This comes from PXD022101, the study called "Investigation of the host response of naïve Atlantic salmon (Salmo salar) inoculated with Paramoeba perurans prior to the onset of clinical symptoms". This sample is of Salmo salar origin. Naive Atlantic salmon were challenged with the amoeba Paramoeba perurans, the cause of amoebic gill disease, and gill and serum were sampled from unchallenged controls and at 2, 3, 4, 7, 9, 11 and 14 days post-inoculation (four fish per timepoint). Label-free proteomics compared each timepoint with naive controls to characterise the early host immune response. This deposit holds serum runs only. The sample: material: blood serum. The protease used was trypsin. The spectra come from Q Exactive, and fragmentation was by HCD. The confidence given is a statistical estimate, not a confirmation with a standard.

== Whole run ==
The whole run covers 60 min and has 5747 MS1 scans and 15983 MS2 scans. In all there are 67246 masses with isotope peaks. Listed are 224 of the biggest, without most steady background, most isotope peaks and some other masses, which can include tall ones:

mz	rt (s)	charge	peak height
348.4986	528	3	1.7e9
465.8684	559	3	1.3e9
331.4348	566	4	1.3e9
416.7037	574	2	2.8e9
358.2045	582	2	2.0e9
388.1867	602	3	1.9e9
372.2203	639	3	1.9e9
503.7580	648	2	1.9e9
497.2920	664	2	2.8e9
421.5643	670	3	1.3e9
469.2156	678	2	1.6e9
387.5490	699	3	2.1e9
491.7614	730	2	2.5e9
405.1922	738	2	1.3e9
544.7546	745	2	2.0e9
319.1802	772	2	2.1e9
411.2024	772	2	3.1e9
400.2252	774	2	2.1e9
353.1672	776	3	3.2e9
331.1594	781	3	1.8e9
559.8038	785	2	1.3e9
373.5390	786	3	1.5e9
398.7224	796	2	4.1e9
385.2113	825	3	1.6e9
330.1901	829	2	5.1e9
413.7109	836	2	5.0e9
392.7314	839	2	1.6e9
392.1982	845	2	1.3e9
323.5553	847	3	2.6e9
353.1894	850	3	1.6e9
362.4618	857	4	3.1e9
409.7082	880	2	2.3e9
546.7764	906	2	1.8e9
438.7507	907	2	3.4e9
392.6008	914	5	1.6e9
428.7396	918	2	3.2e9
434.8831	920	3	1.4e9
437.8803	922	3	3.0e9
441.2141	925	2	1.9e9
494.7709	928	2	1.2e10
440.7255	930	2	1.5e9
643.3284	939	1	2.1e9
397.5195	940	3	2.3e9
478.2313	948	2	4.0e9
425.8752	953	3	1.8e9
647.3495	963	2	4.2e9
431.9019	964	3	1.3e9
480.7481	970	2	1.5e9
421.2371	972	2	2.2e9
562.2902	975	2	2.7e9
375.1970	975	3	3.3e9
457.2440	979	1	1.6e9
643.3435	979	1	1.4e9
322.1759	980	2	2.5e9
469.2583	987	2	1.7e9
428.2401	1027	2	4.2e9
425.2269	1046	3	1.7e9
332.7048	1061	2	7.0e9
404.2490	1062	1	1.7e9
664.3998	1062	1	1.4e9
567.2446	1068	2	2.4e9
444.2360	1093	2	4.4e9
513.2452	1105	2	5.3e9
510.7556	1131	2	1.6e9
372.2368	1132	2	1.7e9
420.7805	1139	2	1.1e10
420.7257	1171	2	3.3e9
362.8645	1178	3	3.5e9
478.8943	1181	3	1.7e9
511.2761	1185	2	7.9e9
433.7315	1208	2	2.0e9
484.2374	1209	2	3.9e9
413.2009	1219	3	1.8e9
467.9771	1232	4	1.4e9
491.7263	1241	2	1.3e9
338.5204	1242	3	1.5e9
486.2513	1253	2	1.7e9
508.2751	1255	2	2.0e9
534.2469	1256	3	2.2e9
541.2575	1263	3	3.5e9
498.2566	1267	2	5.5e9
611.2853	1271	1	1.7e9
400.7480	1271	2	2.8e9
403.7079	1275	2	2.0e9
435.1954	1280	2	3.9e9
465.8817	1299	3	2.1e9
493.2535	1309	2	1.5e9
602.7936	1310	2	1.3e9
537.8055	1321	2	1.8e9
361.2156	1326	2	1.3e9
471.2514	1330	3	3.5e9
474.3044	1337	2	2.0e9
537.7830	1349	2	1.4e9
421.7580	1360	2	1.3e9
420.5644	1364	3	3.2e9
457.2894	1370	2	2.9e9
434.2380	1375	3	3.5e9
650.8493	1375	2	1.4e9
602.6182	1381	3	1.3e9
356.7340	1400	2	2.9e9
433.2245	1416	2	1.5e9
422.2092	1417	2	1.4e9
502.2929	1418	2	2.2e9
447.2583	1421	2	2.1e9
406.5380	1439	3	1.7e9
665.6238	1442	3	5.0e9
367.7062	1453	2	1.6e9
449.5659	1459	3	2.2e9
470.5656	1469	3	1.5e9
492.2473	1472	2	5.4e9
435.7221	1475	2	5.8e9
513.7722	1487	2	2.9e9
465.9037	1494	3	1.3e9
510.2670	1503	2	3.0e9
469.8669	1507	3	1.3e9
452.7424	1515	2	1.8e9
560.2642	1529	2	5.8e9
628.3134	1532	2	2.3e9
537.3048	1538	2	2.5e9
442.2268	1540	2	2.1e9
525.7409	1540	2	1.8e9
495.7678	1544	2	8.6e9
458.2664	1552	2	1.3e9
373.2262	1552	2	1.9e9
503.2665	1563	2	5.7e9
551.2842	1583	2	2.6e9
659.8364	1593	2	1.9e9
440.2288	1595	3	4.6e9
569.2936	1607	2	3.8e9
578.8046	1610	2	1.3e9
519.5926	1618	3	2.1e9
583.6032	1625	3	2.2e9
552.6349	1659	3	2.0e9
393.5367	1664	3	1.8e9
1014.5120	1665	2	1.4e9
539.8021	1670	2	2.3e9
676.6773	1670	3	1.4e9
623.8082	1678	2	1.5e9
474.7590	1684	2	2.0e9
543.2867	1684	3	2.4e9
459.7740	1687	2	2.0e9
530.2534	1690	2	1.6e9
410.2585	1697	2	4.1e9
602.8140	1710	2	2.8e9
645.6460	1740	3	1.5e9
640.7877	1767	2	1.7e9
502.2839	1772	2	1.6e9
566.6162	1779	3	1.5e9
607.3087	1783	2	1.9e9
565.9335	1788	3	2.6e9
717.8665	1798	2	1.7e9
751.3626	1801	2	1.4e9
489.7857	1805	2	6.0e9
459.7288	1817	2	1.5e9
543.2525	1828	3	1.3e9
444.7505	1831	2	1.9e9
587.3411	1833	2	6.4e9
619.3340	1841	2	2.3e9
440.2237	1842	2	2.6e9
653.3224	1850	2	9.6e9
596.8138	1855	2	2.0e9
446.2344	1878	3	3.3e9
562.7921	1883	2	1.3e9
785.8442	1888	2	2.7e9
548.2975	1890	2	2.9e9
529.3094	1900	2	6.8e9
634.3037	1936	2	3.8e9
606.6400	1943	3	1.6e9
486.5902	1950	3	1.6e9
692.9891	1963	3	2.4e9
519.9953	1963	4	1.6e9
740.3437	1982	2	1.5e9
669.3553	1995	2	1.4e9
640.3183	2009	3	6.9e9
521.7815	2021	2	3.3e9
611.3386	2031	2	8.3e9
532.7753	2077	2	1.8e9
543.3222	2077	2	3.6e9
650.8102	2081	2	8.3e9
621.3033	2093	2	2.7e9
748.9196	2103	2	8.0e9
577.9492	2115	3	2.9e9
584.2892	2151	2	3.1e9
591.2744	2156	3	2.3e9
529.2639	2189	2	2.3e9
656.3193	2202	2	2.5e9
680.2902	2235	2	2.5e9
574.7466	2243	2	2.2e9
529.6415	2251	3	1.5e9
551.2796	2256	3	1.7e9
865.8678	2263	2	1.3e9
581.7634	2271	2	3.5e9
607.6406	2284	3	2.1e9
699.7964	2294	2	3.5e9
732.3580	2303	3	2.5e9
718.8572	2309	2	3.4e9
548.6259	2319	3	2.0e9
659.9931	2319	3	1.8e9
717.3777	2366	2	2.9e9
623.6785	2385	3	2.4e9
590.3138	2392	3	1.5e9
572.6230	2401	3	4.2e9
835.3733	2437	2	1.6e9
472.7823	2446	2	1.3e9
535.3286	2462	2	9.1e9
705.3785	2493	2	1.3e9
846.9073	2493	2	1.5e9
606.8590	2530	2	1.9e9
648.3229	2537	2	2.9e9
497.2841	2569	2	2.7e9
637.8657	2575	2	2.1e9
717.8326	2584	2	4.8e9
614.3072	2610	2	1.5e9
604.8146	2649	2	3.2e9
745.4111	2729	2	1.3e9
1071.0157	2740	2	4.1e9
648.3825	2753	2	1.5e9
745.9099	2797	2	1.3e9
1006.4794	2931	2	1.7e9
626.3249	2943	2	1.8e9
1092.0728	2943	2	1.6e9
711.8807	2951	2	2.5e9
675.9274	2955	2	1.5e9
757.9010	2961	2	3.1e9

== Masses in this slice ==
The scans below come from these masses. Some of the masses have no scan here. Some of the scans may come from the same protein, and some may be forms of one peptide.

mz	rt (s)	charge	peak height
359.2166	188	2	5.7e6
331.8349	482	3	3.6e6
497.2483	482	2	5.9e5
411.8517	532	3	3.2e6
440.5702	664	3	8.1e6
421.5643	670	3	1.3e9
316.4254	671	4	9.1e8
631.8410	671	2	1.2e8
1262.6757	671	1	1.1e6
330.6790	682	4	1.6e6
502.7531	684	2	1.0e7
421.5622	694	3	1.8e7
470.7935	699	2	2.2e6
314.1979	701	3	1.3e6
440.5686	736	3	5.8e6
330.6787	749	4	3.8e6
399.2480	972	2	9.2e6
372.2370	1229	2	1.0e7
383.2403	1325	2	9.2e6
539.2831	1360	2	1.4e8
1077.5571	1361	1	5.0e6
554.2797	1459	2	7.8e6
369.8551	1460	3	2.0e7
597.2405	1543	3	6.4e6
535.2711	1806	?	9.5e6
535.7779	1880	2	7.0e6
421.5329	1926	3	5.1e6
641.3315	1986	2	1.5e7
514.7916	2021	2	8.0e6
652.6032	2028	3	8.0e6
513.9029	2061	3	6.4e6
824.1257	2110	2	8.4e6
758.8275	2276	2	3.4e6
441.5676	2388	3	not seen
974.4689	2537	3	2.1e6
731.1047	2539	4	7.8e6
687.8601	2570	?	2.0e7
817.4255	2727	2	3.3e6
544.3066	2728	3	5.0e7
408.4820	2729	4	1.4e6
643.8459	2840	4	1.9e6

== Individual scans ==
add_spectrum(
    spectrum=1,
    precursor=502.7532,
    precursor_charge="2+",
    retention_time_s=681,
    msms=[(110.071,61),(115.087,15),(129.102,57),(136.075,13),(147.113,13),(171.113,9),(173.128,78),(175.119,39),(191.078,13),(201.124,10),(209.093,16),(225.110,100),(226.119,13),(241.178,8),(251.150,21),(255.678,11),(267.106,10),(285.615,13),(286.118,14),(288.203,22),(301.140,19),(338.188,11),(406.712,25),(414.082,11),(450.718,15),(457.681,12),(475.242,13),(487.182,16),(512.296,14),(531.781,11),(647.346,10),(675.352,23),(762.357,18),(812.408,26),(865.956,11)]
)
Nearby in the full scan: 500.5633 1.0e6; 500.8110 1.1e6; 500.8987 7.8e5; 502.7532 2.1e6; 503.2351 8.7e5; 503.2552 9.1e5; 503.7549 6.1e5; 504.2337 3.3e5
Explained peaks: nothing assigned
Rank 1: no confident match

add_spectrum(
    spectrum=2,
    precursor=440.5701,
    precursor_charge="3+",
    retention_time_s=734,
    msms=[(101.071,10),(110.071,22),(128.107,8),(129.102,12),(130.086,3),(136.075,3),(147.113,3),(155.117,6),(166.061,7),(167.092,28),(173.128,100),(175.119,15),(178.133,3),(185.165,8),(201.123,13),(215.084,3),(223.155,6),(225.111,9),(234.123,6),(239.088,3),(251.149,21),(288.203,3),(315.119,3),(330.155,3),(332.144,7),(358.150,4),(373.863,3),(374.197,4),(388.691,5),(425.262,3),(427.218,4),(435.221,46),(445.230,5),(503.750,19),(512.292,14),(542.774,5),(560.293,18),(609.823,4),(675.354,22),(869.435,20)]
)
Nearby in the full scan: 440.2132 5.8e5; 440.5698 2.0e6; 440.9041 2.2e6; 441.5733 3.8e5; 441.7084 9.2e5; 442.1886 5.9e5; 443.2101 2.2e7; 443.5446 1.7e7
Explained peaks: y1 +R 175.119, y2 +L 288.203, y3 +H 425.262, y4 +S 512.292, y5 +Y 675.354, y6 +H(cam) 869.435, y6^2 435.221, y7^2 +H 503.750, y8^2 +L 560.293, y8^3 373.863, y9^2 +V 609.823, b2 +TV 201.123, a2 173.128, LH-CO internal 223.155, LH internal 251.149, H(cam)Y-CO internal 330.155, HH(cam) internal 332.144, H(cam)Y internal 358.150, LHH(cam) internal 445.230, imm. H 110.071, imm. Y 136.075, y8^3 iso1 374.197
Rank 1: TVLHH(cam)YSHLR
Reliability: good, 90%
Runners-up: n/a
Source protein: C type lectin receptor B isoform X1 (LOC100136447, A0ABM3ERE1)

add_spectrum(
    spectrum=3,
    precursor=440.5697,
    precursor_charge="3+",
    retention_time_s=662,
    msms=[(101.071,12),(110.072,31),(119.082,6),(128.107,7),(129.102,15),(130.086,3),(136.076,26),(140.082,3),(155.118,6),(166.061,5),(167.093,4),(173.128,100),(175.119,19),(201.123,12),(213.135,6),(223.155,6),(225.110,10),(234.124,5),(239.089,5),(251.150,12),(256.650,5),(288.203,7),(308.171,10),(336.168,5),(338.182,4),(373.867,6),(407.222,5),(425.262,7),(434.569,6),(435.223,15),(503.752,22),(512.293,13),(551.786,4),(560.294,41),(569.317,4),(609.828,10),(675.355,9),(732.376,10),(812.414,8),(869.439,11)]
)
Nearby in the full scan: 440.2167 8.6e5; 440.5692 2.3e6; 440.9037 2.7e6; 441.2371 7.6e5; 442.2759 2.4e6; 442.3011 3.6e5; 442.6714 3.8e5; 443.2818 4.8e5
The same precursor as scan 2. The peaks in common include scan 2's y4, y5, y6, y6^2, y7^2, y8^2, y8^3 and y9^2.
Explained peaks: y1 +R 175.119, y2 +L 288.203, y3 +H 425.262, y3^2 213.135, y4 +S 512.293, y4^2 256.650, y5 +Y 675.355, y5^2 338.182, y6 +H(cam) 869.439, y6^2 435.223, y7^2 +H 503.752, y7^3 336.168, y8^2 +L 560.294, y8^3 373.867, y9^2 +V 609.828, b2 +TV 201.123, y8-NH3^2 551.786, a2 173.128, precursor-H2O^3 434.569, LH-CO internal 223.155, LH internal 251.150, imm. H 110.072, imm. Y 136.076
Rank 1: TVLHH(cam)YSHLR
Reliability: fair, 70%
Runners-up: none of these, speculative, 30%
Source protein: C type lectin receptor B isoform X1 (LOC100136447, A0ABM3ERE1), if the peptide is right

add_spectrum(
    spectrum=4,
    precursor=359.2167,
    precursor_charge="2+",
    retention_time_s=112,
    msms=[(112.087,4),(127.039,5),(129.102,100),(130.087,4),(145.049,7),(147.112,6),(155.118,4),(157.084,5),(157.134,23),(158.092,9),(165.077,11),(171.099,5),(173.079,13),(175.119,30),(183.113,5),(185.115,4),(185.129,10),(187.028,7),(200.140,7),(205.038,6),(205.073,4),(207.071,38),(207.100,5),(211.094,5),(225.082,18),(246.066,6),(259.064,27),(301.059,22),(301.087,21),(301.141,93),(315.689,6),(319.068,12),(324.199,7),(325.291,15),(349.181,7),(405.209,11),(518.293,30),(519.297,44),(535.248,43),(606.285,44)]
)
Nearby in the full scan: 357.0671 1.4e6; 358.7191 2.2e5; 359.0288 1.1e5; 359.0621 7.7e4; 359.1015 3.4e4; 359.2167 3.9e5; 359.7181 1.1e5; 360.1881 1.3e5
Explained peaks: y1 +K 147.112, y4 +NGS 405.209, y5 +I 518.293, b2 +KA 200.140, y1-H2O 129.102, y1-NH3 130.087, b2-NH3 183.113
Rank 1: KAINGSK
Reliability: tentative, 55%
Runners-up: none of these, tentative, 45%
Source protein: Collagen alpha-1(XVIII) chain isoform X1 (LOC106590282, A0A1S3Q9M7), if the peptide is right

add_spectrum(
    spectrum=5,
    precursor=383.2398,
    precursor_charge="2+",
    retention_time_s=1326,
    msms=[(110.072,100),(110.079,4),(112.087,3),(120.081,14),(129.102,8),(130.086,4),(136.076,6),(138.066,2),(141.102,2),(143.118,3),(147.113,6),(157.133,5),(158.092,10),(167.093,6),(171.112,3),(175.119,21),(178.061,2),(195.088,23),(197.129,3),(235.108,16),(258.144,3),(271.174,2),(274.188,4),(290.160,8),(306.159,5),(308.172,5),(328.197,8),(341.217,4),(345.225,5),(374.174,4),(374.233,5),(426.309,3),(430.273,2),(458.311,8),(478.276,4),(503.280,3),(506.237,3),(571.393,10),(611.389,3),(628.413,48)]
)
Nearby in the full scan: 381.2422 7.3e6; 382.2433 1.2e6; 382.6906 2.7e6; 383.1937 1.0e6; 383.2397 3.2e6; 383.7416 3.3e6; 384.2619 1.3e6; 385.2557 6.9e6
Explained peaks: y1 +R 175.119, y3 +GL 345.225, y4 +L 458.311, y5 +L 571.393, y6 +G 628.413, b2 +HG 195.088, b3 +L 308.172, b5 +LG 478.276, y1-NH3 158.092, y2-NH3 271.174, y3-NH3 328.197, y6-NH3 611.389, b3-H2O 290.160, a2 167.093, precursor-H2O^2 374.233, GL-CO internal 143.118, GL internal 171.112, GLLG internal 341.217, imm. H 110.072, imm. R-NH3 112.087
Rank 1: HGLLGLR
Reliability: firm, 99%
Runners-up: n/a
Source protein: Proteasome subunit alpha type (PSA1, B5X6P1)

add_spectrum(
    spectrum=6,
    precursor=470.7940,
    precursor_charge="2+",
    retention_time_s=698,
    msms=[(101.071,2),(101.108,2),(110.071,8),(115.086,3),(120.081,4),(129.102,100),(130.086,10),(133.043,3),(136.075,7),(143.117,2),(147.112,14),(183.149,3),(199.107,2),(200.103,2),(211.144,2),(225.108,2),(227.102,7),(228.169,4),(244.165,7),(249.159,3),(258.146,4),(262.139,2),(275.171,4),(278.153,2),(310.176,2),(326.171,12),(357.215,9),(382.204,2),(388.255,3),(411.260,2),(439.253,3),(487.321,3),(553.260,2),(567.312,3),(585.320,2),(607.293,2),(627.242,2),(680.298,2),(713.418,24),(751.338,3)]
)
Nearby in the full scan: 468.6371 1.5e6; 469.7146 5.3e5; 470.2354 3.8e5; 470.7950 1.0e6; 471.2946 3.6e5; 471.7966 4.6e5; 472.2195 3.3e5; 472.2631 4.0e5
Explained peaks: y1 +K 147.112, y2 +Q 275.171, y3 +I 388.255, y4 +V 487.321, y4^2 244.165, y6 +PE 713.418, y6^2 357.215, b2 +VK 228.169, y1-H2O 129.102, y1-NH3 130.086, y2-NH3 258.146, b2-NH3 211.144, PEV internal 326.171, PEVI internal 439.253, PEVIQ internal 567.312, imm. Q 101.071, imm. K 101.108
Rank 1: VKPEVIQK
Reliability: good, 90%
Runners-up: n/a
Source protein: Neutrophil gelatinase-associated lipocalin isoform X1 (ptgdsa, A0A1S3KR13)

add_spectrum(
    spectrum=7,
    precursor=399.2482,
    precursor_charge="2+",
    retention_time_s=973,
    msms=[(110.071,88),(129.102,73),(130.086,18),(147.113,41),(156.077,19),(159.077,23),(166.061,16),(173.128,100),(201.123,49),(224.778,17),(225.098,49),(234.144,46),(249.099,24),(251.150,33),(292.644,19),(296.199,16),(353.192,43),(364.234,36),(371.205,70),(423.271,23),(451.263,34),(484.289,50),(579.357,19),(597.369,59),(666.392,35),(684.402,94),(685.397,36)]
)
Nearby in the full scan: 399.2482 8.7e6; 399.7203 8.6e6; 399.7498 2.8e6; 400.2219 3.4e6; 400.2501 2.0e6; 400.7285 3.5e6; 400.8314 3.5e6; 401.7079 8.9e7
Explained peaks: y1 +K 147.113, y2 +S 234.144, y3 +H 371.205, y4 +L 484.289, y5 +I 597.369, y6 +S 684.402, b2 +LS 201.123, y1-H2O 129.102, y1-NH3 130.086, y3-H2O 353.192, y5-H2O 579.357, y6-H2O 666.392, b3-H2O 296.199, a2 173.128, HS internal 225.098, LH internal 251.150, ILH internal 364.234, SILH internal 451.263, imm. H 110.071
Rank 1: LSILHSK
Reliability: firm, 99%
Runners-up: n/a
Source protein: C type lectin receptor B isoform X1 (LOC100136447, A0ABM3ERE1)

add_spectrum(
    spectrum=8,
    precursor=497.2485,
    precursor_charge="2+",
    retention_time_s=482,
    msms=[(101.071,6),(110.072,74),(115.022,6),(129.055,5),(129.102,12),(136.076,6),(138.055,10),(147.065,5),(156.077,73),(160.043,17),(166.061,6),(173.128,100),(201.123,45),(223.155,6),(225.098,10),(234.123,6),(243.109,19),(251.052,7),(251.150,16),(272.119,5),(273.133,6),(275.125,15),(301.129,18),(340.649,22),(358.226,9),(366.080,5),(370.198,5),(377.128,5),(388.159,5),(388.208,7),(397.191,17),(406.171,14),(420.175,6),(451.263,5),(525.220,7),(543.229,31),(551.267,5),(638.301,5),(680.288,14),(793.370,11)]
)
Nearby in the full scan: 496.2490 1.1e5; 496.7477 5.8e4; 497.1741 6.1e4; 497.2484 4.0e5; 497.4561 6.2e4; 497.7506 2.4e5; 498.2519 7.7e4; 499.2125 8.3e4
Relative to scan 2, the neutral mass is about 326.21 Da lighter. Shared peaks include scan 2's b2. Shifted by that mass, divided by the ion's charge: that scan's y6 to 543.229 (y4 here), y6^2 to 272.119 (y4^2 here), y7^2 to 340.649 (y5^2 here), y8^2 to 397.191 (y6^2 here).
Explained peaks: y1 +H 156.077, y2 +S 243.109, y3 +Y 406.171, y4 +H 543.229, y4^2 272.119, y5 +H 680.288, y5^2 340.649, y6 +L 793.370, y6^2 397.191, b2 +TV 201.123, b4 +LH 451.263, y2-H2O 225.098, y3-H2O 388.159, y4-H2O 525.220, a2 173.128, LH-CO internal 223.155, LH internal 251.150, HY-CO internal 273.133, HH internal 275.125, HY internal 301.129, LHH internal 388.208, imm. H 110.072, imm. Y 136.076
Rank 1: TVLHHYSH
Reliability: firm, 99%
Runners-up: n/a
Source protein: C type lectin receptor B isoform X1 (LOC100136447, A0ABM3ERE1)

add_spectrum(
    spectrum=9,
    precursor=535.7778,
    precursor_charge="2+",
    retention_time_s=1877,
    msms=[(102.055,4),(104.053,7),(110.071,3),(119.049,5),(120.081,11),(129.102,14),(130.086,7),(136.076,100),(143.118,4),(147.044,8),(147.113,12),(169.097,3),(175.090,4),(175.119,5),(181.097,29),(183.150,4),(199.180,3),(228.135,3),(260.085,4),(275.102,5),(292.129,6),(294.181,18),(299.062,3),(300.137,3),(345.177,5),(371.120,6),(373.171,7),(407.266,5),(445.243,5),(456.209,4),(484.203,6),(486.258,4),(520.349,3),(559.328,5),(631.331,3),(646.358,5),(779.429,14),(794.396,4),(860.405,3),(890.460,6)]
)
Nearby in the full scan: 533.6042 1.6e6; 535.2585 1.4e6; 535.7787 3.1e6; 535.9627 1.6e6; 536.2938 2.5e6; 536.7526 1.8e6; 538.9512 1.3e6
Explained peaks: y1 +K 147.113, y2 +F 294.181, y3 +I 407.266, y4 +L 520.349, y7 +GSD 779.429, b2 +YQ 292.129, y1-H2O 129.102, y1-NH3 130.086, y8-NH3 890.460, y8-H2O^2 445.243, b2-NH3 275.102, GSDL internal 373.171, imm. F 120.081, imm. Y 136.076
Rank 1: YQGSDLIFK
Reliability: firm, 99%
Runners-up: n/a
Source protein: Serotransferrin (meltf, A0A1S3KL73)

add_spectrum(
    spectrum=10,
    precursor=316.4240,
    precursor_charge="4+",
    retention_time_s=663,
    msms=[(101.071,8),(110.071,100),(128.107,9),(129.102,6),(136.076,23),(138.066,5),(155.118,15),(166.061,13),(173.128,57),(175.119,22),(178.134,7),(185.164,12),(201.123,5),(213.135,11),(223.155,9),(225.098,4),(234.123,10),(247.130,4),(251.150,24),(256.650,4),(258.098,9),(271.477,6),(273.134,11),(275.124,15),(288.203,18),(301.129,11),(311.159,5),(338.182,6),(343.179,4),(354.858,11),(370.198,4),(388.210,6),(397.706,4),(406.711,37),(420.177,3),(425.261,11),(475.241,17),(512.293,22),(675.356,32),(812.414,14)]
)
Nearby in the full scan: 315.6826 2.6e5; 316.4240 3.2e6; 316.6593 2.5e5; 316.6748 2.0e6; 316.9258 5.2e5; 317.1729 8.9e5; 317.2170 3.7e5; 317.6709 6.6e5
Against scan 2, the neutral mass is about 57.02 Da lighter. The peaks in common include that scan's b2, y1, y2, y3, y4 and y5. Shifted by that mass, divided by the ion's charge: scan 2's y6 to 812.414, y6^2 to 406.711, y7^2 to 475.241, y8^3 to 354.858.
Explained peaks: y1 +R 175.119, y2 +L 288.203, y3 +H 425.261, y3^2 213.135, y4 +S 512.293, y4^2 256.650, y5 +Y 675.356, y5^2 338.182, y6 +H 812.414, y6^2 406.711, y6^3 271.477, y7^2 +H 475.241, y8^3 +L 354.858, b2 +TV 201.123, y6-H2O^2 397.706, a2 173.128, LH-CO internal 223.155, SH internal 225.098, HH-CO internal 247.130, LH internal 251.150, HY-CO internal 273.134, HH internal 275.124, HY internal 301.129, LHH internal 388.210, imm. H 110.071, imm. Y 136.076
Rank 1: TVLHHYSHLR
Reliability: firm, 99%
Runners-up: n/a
Source protein: C type lectin receptor B isoform X1 (LOC100136447, A0ABM3ERE1)

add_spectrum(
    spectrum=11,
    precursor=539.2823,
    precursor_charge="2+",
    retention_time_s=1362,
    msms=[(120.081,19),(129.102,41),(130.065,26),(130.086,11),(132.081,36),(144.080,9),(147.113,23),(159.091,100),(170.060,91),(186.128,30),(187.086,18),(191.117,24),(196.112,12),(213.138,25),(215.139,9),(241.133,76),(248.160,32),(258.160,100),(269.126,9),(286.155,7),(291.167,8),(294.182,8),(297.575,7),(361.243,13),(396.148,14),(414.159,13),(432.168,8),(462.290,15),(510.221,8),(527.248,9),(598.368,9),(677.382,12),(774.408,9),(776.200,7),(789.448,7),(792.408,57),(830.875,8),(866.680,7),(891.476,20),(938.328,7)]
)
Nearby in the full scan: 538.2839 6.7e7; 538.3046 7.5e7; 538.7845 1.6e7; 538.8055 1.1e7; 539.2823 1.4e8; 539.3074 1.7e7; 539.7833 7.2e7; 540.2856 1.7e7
Explained peaks: y1 +K 147.113, y2 +T 248.160, y3 +L 361.243, y4 +T 462.290, y6 +NT 677.382, y7 +D 792.408, y8 +V 891.476, b2 +WV 286.155, y1-H2O 129.102, y1-NH3 130.086, a2 258.160, TL internal 215.139, imm. W 159.091
Rank 1: WVDNTTLTK
Reliability: firm, 99%
Runners-up: n/a
Source protein: C type lectin receptor B isoform X1 (LOC100136447, A0ABM3ERE1)

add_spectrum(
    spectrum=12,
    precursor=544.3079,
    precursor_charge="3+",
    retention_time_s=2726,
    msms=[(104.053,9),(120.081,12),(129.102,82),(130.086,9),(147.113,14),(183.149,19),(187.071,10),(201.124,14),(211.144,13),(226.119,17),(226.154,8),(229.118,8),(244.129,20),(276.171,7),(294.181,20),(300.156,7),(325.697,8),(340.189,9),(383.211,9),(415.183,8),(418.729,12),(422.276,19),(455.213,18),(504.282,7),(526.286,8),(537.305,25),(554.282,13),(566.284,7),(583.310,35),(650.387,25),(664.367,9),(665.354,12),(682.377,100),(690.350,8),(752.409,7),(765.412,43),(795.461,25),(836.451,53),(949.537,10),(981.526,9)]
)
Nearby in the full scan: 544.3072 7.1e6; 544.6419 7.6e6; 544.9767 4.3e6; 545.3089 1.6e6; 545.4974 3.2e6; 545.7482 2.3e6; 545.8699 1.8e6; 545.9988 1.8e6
Explained peaks: y1 +K 147.113, y2 +F 294.181, y3 +K 422.276, y4 +D 537.305, y5 +L 650.387, y5^2 325.697, y6 +D 765.412, y6^2 383.211, y7 +A 836.451, y7^2 418.729, y8 +L 949.537, b2 +KP 226.154, b5 +LED 583.310, b6 +V 682.377, b7 +L 795.461, b9 +AD 981.526, y1-H2O 129.102, y1-NH3 130.086, y2-H2O 276.171, b5-NH3 566.284, b6-H2O 664.367, b6-NH3 665.354, PL-CO internal 183.149, AD internal 187.071, DL-CO internal 201.124, PL internal 211.144, DL internal 229.118, DK internal 244.129, LAD internal 300.156, PLE internal 340.189, ADLD internal 415.183, PLED internal 455.213, LDKF internal 504.282, PLEDV internal 554.282, imm. F 120.081
Rank 1: KPLEDVLADLDKFK
Reliability: firm, 99%
Runners-up: n/a
Source protein: C3/C5 convertase (LOC106563698, A0A1S3L2E5)

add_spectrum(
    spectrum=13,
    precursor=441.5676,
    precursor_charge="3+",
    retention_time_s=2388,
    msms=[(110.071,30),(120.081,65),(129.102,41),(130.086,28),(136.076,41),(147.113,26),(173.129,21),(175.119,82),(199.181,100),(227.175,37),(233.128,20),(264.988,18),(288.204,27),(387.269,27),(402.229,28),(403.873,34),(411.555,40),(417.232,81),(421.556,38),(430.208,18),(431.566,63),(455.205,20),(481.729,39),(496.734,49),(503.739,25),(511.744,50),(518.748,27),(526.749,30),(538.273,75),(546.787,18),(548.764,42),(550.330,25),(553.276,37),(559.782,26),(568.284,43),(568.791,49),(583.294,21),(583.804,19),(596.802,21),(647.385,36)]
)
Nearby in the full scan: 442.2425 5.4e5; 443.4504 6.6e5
Explained peaks: nothing assigned
Rank 1: no reliable match

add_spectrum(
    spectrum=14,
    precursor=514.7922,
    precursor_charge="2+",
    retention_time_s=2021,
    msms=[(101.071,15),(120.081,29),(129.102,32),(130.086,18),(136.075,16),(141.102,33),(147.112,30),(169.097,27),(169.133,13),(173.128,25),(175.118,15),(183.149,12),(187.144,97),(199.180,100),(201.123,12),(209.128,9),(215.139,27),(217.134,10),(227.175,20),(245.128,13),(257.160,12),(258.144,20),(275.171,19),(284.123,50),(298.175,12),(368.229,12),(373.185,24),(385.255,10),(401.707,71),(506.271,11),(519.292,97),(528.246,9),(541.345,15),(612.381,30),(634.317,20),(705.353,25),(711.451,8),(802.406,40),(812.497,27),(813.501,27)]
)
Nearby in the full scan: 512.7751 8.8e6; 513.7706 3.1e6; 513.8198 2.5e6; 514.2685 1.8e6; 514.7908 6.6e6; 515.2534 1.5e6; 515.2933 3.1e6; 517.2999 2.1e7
Explained peaks: y1 +K 147.112, y2 +Q 275.171, y4 +PF 519.292, y5 +D 634.317, y6 +A 705.353, y7 +P 802.406, y7^2 401.707, b2 +LL 227.175, y1-H2O 129.102, y1-NH3 130.086, y2-H2O 257.160, y2-NH3 258.144, a2 199.180, PA-CO internal 141.102, PA internal 169.097, PF-CO internal 217.134, PF internal 245.128, PAD internal 284.123, PFQ internal 373.185, PADPF internal 528.246, imm. Q 101.071, imm. F 120.081
Rank 1: LLPADPFQK
Reliability: firm, 99%
Runners-up: n/a
Source protein: Glutathione S-transferase omega (GSTO1, B9ENX5)

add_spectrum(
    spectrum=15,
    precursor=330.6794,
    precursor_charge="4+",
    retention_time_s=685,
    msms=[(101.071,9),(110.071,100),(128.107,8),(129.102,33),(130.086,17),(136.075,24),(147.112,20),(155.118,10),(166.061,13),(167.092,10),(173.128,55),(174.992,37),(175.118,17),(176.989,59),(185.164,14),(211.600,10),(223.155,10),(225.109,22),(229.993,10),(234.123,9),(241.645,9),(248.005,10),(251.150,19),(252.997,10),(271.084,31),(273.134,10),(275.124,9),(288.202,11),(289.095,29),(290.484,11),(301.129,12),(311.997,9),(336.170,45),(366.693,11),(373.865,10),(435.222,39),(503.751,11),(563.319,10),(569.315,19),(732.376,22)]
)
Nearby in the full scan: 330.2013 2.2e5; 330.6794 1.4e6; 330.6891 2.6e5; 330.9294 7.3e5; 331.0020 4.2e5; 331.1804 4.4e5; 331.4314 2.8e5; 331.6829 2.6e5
Same neutral mass as scan 2, in a different charge state. A modification may sit on another residue here, which would move the fragments between the two sites. Shared peaks include scan 2's y1, y2, y6^2, y7^2 and y8^3.
Explained peaks: y1 +R 175.118, y2 +L 288.202, y3^2 +H(cam) 241.645, y4 +S 569.315, y5 +Y 732.376, y5^2 366.693, y6^2 +H 435.222, y6^3 290.484, y7^2 +H 503.751, y7^3 336.170, y8^3 +L 373.865, a2 173.128, LH-CO internal 223.155, LH internal 251.150, HY-CO internal 273.134, HH internal 275.124, HY internal 301.129, imm. H 110.071, imm. Y 136.075
Rank 1: TVLHHYSH(cam)LR
Reliability: good, 90%
Runners-up: n/a
Source protein: C type lectin receptor B isoform X1 (LOC100136447, A0ABM3ERE1)

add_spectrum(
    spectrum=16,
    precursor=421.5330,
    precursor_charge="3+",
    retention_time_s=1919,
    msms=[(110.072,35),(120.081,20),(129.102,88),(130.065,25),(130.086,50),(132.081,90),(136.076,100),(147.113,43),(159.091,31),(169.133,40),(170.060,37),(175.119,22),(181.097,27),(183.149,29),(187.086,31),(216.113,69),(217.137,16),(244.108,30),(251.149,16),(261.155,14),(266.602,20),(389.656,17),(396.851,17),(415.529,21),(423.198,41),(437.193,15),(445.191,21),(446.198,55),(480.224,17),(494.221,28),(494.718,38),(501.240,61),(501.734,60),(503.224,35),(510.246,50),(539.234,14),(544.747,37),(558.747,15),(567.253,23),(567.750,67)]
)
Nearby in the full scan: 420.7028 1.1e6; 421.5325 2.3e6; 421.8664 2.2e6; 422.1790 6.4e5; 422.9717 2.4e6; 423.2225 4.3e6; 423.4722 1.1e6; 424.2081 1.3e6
Explained peaks: y1 +K 147.113, y8^2 510.246, b2 +GW 244.108, b8^2 494.221, b9^2 +E 558.747, y1-H2O 129.102, y1-NH3 130.086, y7-NH3^2 445.191, y8-H2O^2 501.240, y8-NH3^2 501.734, a2 216.113, precursor-H2O^3 415.529, imm. H 110.072, imm. W 159.091
Rank 1: GWLHELVNEK plus a calcium ion in place of two protons (+37.947 Da), site not determined
Reliability: speculative, 35%
Runners-up: none of these, fair, 65%
Source protein: C type lectin receptor B isoform X1 (LOC100136447, A0ABM3ERE1), if the peptide is right

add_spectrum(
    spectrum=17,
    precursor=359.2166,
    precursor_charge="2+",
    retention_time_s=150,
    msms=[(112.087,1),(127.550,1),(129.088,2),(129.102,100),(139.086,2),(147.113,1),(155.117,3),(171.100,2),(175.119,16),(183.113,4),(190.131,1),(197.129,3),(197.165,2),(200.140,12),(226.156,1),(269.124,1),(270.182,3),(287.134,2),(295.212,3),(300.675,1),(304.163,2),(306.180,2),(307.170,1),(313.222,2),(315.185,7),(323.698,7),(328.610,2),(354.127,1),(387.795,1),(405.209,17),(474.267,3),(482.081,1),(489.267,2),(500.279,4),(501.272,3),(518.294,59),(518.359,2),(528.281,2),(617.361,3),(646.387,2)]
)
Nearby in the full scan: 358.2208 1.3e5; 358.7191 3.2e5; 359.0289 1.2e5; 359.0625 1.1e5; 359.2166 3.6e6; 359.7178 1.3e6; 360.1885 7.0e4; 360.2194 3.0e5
Explained peaks: nothing assigned
Rank 1: unassigned

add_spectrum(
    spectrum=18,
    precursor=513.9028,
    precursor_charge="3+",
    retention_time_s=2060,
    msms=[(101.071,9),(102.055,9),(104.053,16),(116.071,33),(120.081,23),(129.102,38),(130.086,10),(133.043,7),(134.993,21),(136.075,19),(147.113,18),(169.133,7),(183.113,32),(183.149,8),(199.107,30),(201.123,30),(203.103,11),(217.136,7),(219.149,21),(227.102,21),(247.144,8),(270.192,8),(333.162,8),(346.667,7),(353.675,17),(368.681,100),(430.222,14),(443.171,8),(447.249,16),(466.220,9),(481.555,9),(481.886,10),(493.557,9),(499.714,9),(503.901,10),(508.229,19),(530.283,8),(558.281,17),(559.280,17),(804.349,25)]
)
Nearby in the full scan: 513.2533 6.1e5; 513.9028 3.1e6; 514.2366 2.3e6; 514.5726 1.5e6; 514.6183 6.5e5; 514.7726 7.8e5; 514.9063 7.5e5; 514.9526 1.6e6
Explained peaks: y1 +P 116.071, y2 +S 203.103, b2 +RI 270.192, b3 +C(cam) 430.222, b4 +Q 558.281, a4 530.283, precursor-NH3^3 508.229, imm. Q 101.071, imm. M 104.053, imm. C(cam) 133.043
Rank 1: RIC(cam)QMDAIPITSP, carrying a calcium ion in place of two protons (+37.947 Da) at an undetermined site
Reliability: tentative, 40%
Runners-up: none of these, tentative, 60%
Source protein: C type lectin receptor B isoform X1 (LOC100136447, A0ABM3ERE1), if the peptide is right

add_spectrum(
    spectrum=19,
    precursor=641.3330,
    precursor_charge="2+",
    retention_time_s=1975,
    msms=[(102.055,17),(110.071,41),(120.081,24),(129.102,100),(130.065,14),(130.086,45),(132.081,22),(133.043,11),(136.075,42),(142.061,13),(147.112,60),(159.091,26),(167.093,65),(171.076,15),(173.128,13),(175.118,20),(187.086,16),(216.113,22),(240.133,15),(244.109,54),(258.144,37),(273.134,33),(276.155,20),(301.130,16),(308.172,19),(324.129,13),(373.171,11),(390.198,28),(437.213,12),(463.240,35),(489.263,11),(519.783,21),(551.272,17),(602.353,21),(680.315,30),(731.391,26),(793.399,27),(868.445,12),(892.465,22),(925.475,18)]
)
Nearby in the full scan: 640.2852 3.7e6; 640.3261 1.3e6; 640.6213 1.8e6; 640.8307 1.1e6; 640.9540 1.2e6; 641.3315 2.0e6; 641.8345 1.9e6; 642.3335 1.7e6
Explained peaks: nothing assigned
Rank 1: no peptide assigned

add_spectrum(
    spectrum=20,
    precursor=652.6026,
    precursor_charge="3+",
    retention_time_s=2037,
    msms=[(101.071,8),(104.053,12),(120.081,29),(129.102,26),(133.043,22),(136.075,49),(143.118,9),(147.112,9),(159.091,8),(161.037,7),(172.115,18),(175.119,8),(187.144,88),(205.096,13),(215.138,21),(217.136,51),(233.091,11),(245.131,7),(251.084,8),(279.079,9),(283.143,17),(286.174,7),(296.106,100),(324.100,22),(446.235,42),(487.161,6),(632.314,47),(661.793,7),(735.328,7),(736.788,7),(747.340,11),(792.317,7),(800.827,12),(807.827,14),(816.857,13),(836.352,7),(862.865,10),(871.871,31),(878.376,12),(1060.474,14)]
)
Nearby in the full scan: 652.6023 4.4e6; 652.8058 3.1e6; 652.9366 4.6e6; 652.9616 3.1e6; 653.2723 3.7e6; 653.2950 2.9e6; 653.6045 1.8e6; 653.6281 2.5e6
Explained peaks: y1 +R 175.119, y4 +PSS 446.235, y5 +W 632.314, y6 +D 747.340, y7 +M 878.376, y11^2 661.793, y12^2 +F 735.328, y13^2 +Y 816.857, b2 +C(cam)Y 324.100, b3 +Y 487.161, a1 133.043, a2 296.106, imm. M 104.053, imm. F 120.081, imm. Y 136.075, imm. W 159.091
Rank 1: C(cam)YYFSNDKMDWPSSR
Reliability: firm, 99%
Runners-up: n/a
Source protein: C type lectin receptor B isoform X1 (LOC100136447, A0ABM3ERE1)

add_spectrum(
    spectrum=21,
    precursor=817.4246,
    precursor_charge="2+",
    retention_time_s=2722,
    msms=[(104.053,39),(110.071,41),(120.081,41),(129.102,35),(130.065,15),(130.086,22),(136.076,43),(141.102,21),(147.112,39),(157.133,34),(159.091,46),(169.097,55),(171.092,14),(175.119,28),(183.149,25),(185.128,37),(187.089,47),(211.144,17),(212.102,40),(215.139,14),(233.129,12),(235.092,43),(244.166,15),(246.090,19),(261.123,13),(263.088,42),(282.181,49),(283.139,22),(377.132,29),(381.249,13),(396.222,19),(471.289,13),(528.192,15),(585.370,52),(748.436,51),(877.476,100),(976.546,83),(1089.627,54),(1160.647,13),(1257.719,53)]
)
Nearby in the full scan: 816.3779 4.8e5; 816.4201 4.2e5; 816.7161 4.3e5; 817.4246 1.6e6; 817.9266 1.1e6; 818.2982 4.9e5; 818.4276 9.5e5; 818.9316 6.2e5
Explained peaks: y1 +R 175.119, y5 585.370, y6 +Y 748.436, y7 +E 877.476, y8 +V 976.546, y9 +L 1089.627, y11 +PA 1257.719, b2 +MM 263.088, b3 +N 377.132, y4-NH3 471.289, b5-NH3 528.192, a2 235.092, PA-CO internal 141.102, AL-CO internal 157.133, PA internal 169.097, PI-CO internal 183.149, AL internal 185.128, PI internal 211.144, NP internal 212.102, YP-CO internal 233.129, MN internal 246.090, YP internal 261.123, PAL internal 282.181, NPA internal 283.139, PALV internal 381.249, NPAL internal 396.222, imm. M 104.053, imm. Y 136.076
Rank 1: MMNPALVEYPISLR
Reliability: firm, 99%
Runners-up: n/a
Source protein: Phospholipid transfer protein-like (LOC106583677, A0A1S3P7R9)

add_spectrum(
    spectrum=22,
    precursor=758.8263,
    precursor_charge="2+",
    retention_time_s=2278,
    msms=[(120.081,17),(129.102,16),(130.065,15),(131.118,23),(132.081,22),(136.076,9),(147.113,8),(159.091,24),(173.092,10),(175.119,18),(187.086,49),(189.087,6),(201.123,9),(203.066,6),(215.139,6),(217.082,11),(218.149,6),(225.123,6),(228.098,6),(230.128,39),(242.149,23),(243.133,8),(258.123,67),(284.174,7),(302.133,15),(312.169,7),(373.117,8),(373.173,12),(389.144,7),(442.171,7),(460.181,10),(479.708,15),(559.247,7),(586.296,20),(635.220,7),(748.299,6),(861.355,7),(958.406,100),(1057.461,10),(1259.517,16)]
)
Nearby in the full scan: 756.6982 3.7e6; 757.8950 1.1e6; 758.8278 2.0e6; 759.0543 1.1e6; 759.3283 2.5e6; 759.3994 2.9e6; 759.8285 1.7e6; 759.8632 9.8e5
Explained peaks: y1 +R 175.119, y4 +FTY 586.296, y6 +C(cam)D 861.355, y7 +P 958.406, y7^2 479.708, y8 +V 1057.461, y10 +SD 1259.517, b2 +AW 258.123, b4 +SD 460.181, b5 +V 559.247, b4-H2O 442.171, a2 230.128, SD internal 203.066, SDV internal 302.133, PC(cam)D internal 373.117, WSD internal 389.144, imm. F 120.081, imm. Y 136.076, imm. W 159.091
Rank 1: AWSDVPC(cam)DFTYR
Reliability: firm, 99%
Runners-up: n/a
Source protein: C type lectin receptor B isoform X1 (LOC100136447, A0ABM3ERE1)

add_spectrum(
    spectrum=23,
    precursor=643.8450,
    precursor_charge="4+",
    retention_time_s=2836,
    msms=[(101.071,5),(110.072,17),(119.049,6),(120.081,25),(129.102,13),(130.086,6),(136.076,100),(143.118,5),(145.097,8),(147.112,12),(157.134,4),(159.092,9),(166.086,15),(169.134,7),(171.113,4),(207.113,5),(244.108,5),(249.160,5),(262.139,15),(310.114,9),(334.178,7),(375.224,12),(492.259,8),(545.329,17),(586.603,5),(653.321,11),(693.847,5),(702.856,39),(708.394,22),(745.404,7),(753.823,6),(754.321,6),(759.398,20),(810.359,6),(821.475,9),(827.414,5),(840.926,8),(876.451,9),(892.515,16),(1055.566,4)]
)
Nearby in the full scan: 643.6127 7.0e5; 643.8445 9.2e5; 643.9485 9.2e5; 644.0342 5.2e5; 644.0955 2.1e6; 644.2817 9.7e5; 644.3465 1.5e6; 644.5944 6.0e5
Explained peaks: y1 +K 147.112, y2 +D 262.139, y3 +L 375.224, y5 +GL 545.329, y6 +Y 708.394, y7 +L 821.475, y8 +A 892.515, y9 +Y 1055.566, b5 492.259, b13^2 702.856, b14^2 +I 759.398, b15^2 +Y 840.926, b16^2 +A 876.451, y1-H2O 129.102, y1-NH3 130.086, b13-H2O^2 693.847, a2 169.134, AV-CO internal 143.118, AV internal 171.113, LYG internal 334.178, imm. H 110.072, imm. Y 136.076
Rank 1: VPSHAVMVRPDTNIYALYGLLDK
Reliability: good, 90%
Runners-up: n/a
Source protein: Serotransferrin (meltf, A0A1S3KL73)

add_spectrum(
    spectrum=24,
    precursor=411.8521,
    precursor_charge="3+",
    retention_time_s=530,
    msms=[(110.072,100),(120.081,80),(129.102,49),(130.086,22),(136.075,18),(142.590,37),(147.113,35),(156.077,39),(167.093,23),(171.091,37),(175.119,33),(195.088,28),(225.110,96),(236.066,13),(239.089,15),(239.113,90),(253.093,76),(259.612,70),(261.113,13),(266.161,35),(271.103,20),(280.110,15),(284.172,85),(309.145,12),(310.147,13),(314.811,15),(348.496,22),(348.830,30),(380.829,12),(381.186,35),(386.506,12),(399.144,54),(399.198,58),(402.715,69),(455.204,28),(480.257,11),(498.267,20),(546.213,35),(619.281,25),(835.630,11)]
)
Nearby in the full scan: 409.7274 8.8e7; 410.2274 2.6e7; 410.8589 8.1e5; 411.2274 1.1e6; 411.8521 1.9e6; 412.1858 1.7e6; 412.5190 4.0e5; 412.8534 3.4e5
Explained peaks: nothing assigned
Rank 1: none found

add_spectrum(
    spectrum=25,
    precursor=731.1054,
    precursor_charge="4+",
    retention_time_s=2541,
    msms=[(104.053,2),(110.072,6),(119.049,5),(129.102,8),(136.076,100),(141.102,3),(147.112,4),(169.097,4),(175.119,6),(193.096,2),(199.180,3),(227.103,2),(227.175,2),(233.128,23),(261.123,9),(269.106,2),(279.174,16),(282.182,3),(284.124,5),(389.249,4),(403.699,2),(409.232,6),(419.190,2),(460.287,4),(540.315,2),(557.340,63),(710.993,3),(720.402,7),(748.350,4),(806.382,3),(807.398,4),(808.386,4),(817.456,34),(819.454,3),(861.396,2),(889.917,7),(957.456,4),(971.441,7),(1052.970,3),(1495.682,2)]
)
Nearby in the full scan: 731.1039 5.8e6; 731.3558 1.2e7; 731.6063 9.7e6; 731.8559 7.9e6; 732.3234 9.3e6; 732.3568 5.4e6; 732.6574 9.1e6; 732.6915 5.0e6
Explained peaks: y1 +R 175.119, y3 +LT 389.249, y4 +A 460.287, y5 +P 557.340, y5^2 279.174, y6 +Y 720.402, y7 +P 817.456, y7^2 409.232, y17^3 710.993, b12 1495.682, b12^2 748.350, b14^2 +PE 861.396, b15^2 +G 889.917, b16^2 +Y 971.441, b17^2 +Y 1052.970, y5-NH3 540.315, PA-CO internal 141.102, PA internal 169.097, PE internal 227.103, YP-CO internal 233.128, YP internal 261.123, PAL internal 282.182, PEG internal 284.124, imm. M 104.053, imm. H 110.072, imm. Y 136.076
Rank 1: KLEYGSIMIYHC(cam)PEGYYPYPALTR
Reliability: good, 90%
Runners-up: n/a
Source protein: C3/C5 convertase (LOC106563698, A0A1S3L2E5)

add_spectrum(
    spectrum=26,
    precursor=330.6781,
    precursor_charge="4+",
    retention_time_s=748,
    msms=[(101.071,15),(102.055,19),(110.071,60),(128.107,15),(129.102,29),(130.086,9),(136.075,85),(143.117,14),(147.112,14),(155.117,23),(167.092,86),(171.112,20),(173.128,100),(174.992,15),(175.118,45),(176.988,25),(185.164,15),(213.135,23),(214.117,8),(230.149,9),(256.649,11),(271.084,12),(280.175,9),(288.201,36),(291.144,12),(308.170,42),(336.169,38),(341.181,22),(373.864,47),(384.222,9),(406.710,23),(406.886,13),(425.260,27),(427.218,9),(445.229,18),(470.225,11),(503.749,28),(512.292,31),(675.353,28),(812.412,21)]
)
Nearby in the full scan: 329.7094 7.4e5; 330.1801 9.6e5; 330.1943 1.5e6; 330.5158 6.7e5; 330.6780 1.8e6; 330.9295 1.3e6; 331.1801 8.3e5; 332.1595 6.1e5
Same neutral mass as scan 2, in a different charge state and at about the same time. A modification may sit on another residue here, which would move the fragments between the two sites. Shared peaks include scan 2's y1, y2, y3, y4, y5, y7^2 and y8^3.
Explained peaks: y1 +R 175.118, y2 +L 288.201, y3 +H 425.260, y3^2 213.135, y4 +S 512.292, y4^2 256.649, y5 +Y 675.353, y6 +H 812.412, y6^2 406.710, y7^2 +H(cam) 503.749, y7^3 336.169, y8^3 +L 373.864, y9^3 +V 406.886, a2 173.128, LH(cam)-CO internal 280.175, LH(cam) internal 308.170, LH(cam)H internal 445.229, imm. H 110.071, imm. Y 136.075
Rank 1: TVLH(cam)HYSHLR
Reliability: good, 85%
Runners-up: none of these, speculative, 15%
Source protein: C type lectin receptor B isoform X1 (LOC100136447, A0ABM3ERE1)

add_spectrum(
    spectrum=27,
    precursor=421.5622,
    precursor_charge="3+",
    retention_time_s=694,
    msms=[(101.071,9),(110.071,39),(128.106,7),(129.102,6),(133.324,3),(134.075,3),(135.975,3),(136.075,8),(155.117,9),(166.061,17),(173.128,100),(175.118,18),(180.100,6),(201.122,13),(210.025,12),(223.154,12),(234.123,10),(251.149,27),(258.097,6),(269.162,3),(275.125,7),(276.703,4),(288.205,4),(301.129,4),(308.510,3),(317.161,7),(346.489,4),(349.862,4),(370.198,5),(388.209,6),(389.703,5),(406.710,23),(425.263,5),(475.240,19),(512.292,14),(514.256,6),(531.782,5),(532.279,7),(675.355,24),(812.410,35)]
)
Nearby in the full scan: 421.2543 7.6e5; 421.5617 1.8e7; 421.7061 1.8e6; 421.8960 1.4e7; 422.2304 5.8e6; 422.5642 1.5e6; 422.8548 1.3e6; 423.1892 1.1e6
The same neutral mass as scan 10, at another charge. Recurring here: that scan's y1, y2, y3, y4, y5, y6, y6^2 and y7^2.
Explained peaks: y1 +R 175.118, y2 +L 288.205, y3 +H 425.263, y4 +S 512.292, y5 +Y 675.355, y6 +H 812.410, y6^2 406.710, y7^2 +H 475.240, y7^3 317.161, y8^2 +L 531.782, b2 +TV 201.122, a2 173.128, LH-CO internal 223.154, LH internal 251.149, HH internal 275.125, HY internal 301.129, LHH internal 388.209, imm. H 110.071, imm. Y 136.075
Rank 1: TVLHHYSHLR
Reliability: firm, 99%
Runners-up: n/a
Source protein: C type lectin receptor B isoform X1 (LOC100136447, A0ABM3ERE1)

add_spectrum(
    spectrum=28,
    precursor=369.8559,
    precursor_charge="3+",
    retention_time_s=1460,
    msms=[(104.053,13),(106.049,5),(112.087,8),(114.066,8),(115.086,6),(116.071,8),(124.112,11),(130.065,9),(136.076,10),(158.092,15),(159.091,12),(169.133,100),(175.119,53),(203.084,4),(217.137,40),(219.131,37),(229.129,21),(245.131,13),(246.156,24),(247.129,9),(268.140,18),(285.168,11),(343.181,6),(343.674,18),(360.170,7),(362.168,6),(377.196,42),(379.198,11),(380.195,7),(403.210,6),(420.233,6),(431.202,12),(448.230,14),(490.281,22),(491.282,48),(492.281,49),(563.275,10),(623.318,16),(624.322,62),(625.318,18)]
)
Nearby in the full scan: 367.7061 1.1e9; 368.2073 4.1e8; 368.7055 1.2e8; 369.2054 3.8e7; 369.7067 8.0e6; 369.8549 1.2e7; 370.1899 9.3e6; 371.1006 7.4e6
Explained peaks: y1 +R 175.119, y2 +A 246.156, y3 +M 377.196, y4 +W 563.275, b2 +QR 285.168, b3 +Y 448.230, y1-NH3 158.092, y2-NH3 229.129, y3-NH3 360.170, b2-NH3 268.140, b3-NH3 431.202, a3 420.233, imm. M 104.053, imm. R-NH3 112.087, imm. Y 136.076, imm. W 159.091
Rank 1: QRYPWMAR
Reliability: firm, 99%
Runners-up: n/a
Source protein: C3/C5 convertase (LOC106563698, A0A1S3L2E5)

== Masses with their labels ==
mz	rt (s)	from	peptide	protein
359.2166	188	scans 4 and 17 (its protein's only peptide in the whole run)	KAINGSK (uncertain)	Collagen alpha-1(XVIII) chain isoform X1 (A0A1S3Q9M7), if the peptide is right (rests on one peptide)
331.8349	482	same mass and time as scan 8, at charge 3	TVLHHYSH	C type lectin receptor B isoform X1 (A0ABM3ERE1)
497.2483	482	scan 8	TVLHHYSH	C type lectin receptor B isoform X1 (A0ABM3ERE1)
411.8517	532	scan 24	not assigned	-
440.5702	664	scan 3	TVLHH(cam)YSHLR (uncertain)	C type lectin receptor B isoform X1 (A0ABM3ERE1), if the peptide is right
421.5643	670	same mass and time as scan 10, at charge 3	TVLHHYSHLR	C type lectin receptor B isoform X1 (A0ABM3ERE1)
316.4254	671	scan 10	TVLHHYSHLR	C type lectin receptor B isoform X1 (A0ABM3ERE1)
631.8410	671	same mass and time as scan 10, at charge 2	TVLHHYSHLR	C type lectin receptor B isoform X1 (A0ABM3ERE1)
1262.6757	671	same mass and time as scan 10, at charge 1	TVLHHYSHLR	C type lectin receptor B isoform X1 (A0ABM3ERE1)
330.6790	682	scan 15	TVLHHYSH(cam)LR	C type lectin receptor B isoform X1 (A0ABM3ERE1)
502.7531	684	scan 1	not assigned	-
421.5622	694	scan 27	TVLHHYSHLR	C type lectin receptor B isoform X1 (A0ABM3ERE1)
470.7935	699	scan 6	VKPEVIQK	ptgdsa
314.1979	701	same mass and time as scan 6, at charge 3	VKPEVIQK	ptgdsa
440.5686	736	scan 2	TVLHH(cam)YSHLR	C type lectin receptor B isoform X1 (A0ABM3ERE1)
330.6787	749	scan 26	TVLH(cam)HYSHLR	C type lectin receptor B isoform X1 (A0ABM3ERE1)
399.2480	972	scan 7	LSILHSK	C type lectin receptor B isoform X1 (A0ABM3ERE1)
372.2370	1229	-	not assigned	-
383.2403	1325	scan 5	HGLLGLR	PSA1
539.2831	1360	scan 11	WVDNTTLTK	C type lectin receptor B isoform X1 (A0ABM3ERE1)
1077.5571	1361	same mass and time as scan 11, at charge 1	WVDNTTLTK	C type lectin receptor B isoform X1 (A0ABM3ERE1)
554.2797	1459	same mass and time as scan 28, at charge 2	QRYPWMAR	C3/C5 convertase (A0A1S3L2E5)
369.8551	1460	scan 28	QRYPWMAR	C3/C5 convertase (A0A1S3L2E5)
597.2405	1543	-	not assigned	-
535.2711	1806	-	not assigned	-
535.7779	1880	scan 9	YQGSDLIFK	meltf
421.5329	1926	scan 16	GWLHELVNEK, carrying a calcium ion in place of two protons (+37.947 Da) at an undetermined site (only a guess)	C type lectin receptor B isoform X1 (A0ABM3ERE1), if the peptide is right
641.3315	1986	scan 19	not assigned	-
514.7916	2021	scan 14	LLPADPFQK	GSTO1
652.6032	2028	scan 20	C(cam)YYFSNDKMDWPSSR	C type lectin receptor B isoform X1 (A0ABM3ERE1)
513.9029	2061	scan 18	RIC(cam)QMDAIPITSP with a calcium ion in place of two protons (+37.947 Da) (unlocalised) (only a guess)	C type lectin receptor B isoform X1 (A0ABM3ERE1), if the peptide is right
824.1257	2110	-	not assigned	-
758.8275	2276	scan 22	AWSDVPC(cam)DFTYR	C type lectin receptor B isoform X1 (A0ABM3ERE1)
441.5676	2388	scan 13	not assigned	-
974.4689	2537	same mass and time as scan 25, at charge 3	KLEYGSIMIYHC(cam)PEGYYPYPALTR	C3/C5 convertase (A0A1S3L2E5)
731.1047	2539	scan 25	KLEYGSIMIYHC(cam)PEGYYPYPALTR	C3/C5 convertase (A0A1S3L2E5)
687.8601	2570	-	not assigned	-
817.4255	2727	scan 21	MMNPALVEYPISLR	Phospholipid transfer protein-like (A0A1S3P7R9)
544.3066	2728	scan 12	KPLEDVLADLDKFK	C3/C5 convertase (A0A1S3L2E5)
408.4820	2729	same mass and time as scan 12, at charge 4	KPLEDVLADLDKFK	C3/C5 convertase (A0A1S3L2E5)
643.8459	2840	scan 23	VPSHAVMVRPDTNIYALYGLLDK	meltf

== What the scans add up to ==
- Scans 2, 7, 8, 10, 11, 15, 20, 22, 26 and 27: 6 peptides of C type lectin receptor B isoform X1 (LOC100136447, A0ABM3ERE1). These scans cover residues 84-93, 126-140, 150-156, 191-199 and 231-242 of its 255 residues. Scans 3, 16 and 18 may belong here too.
- Scans 9 and 23: 2 peptides of Serotransferrin (meltf, A0A1S3KL73). These scans cover residues 612-634 and 655-663 of its 718 residues.
- Scans 12, 25 and 28: 3 peptides of C3/C5 convertase (LOC106563698, A0A1S3L2E5). These scans cover residues 47-70, 325-338 and 486-493 of its 773 residues.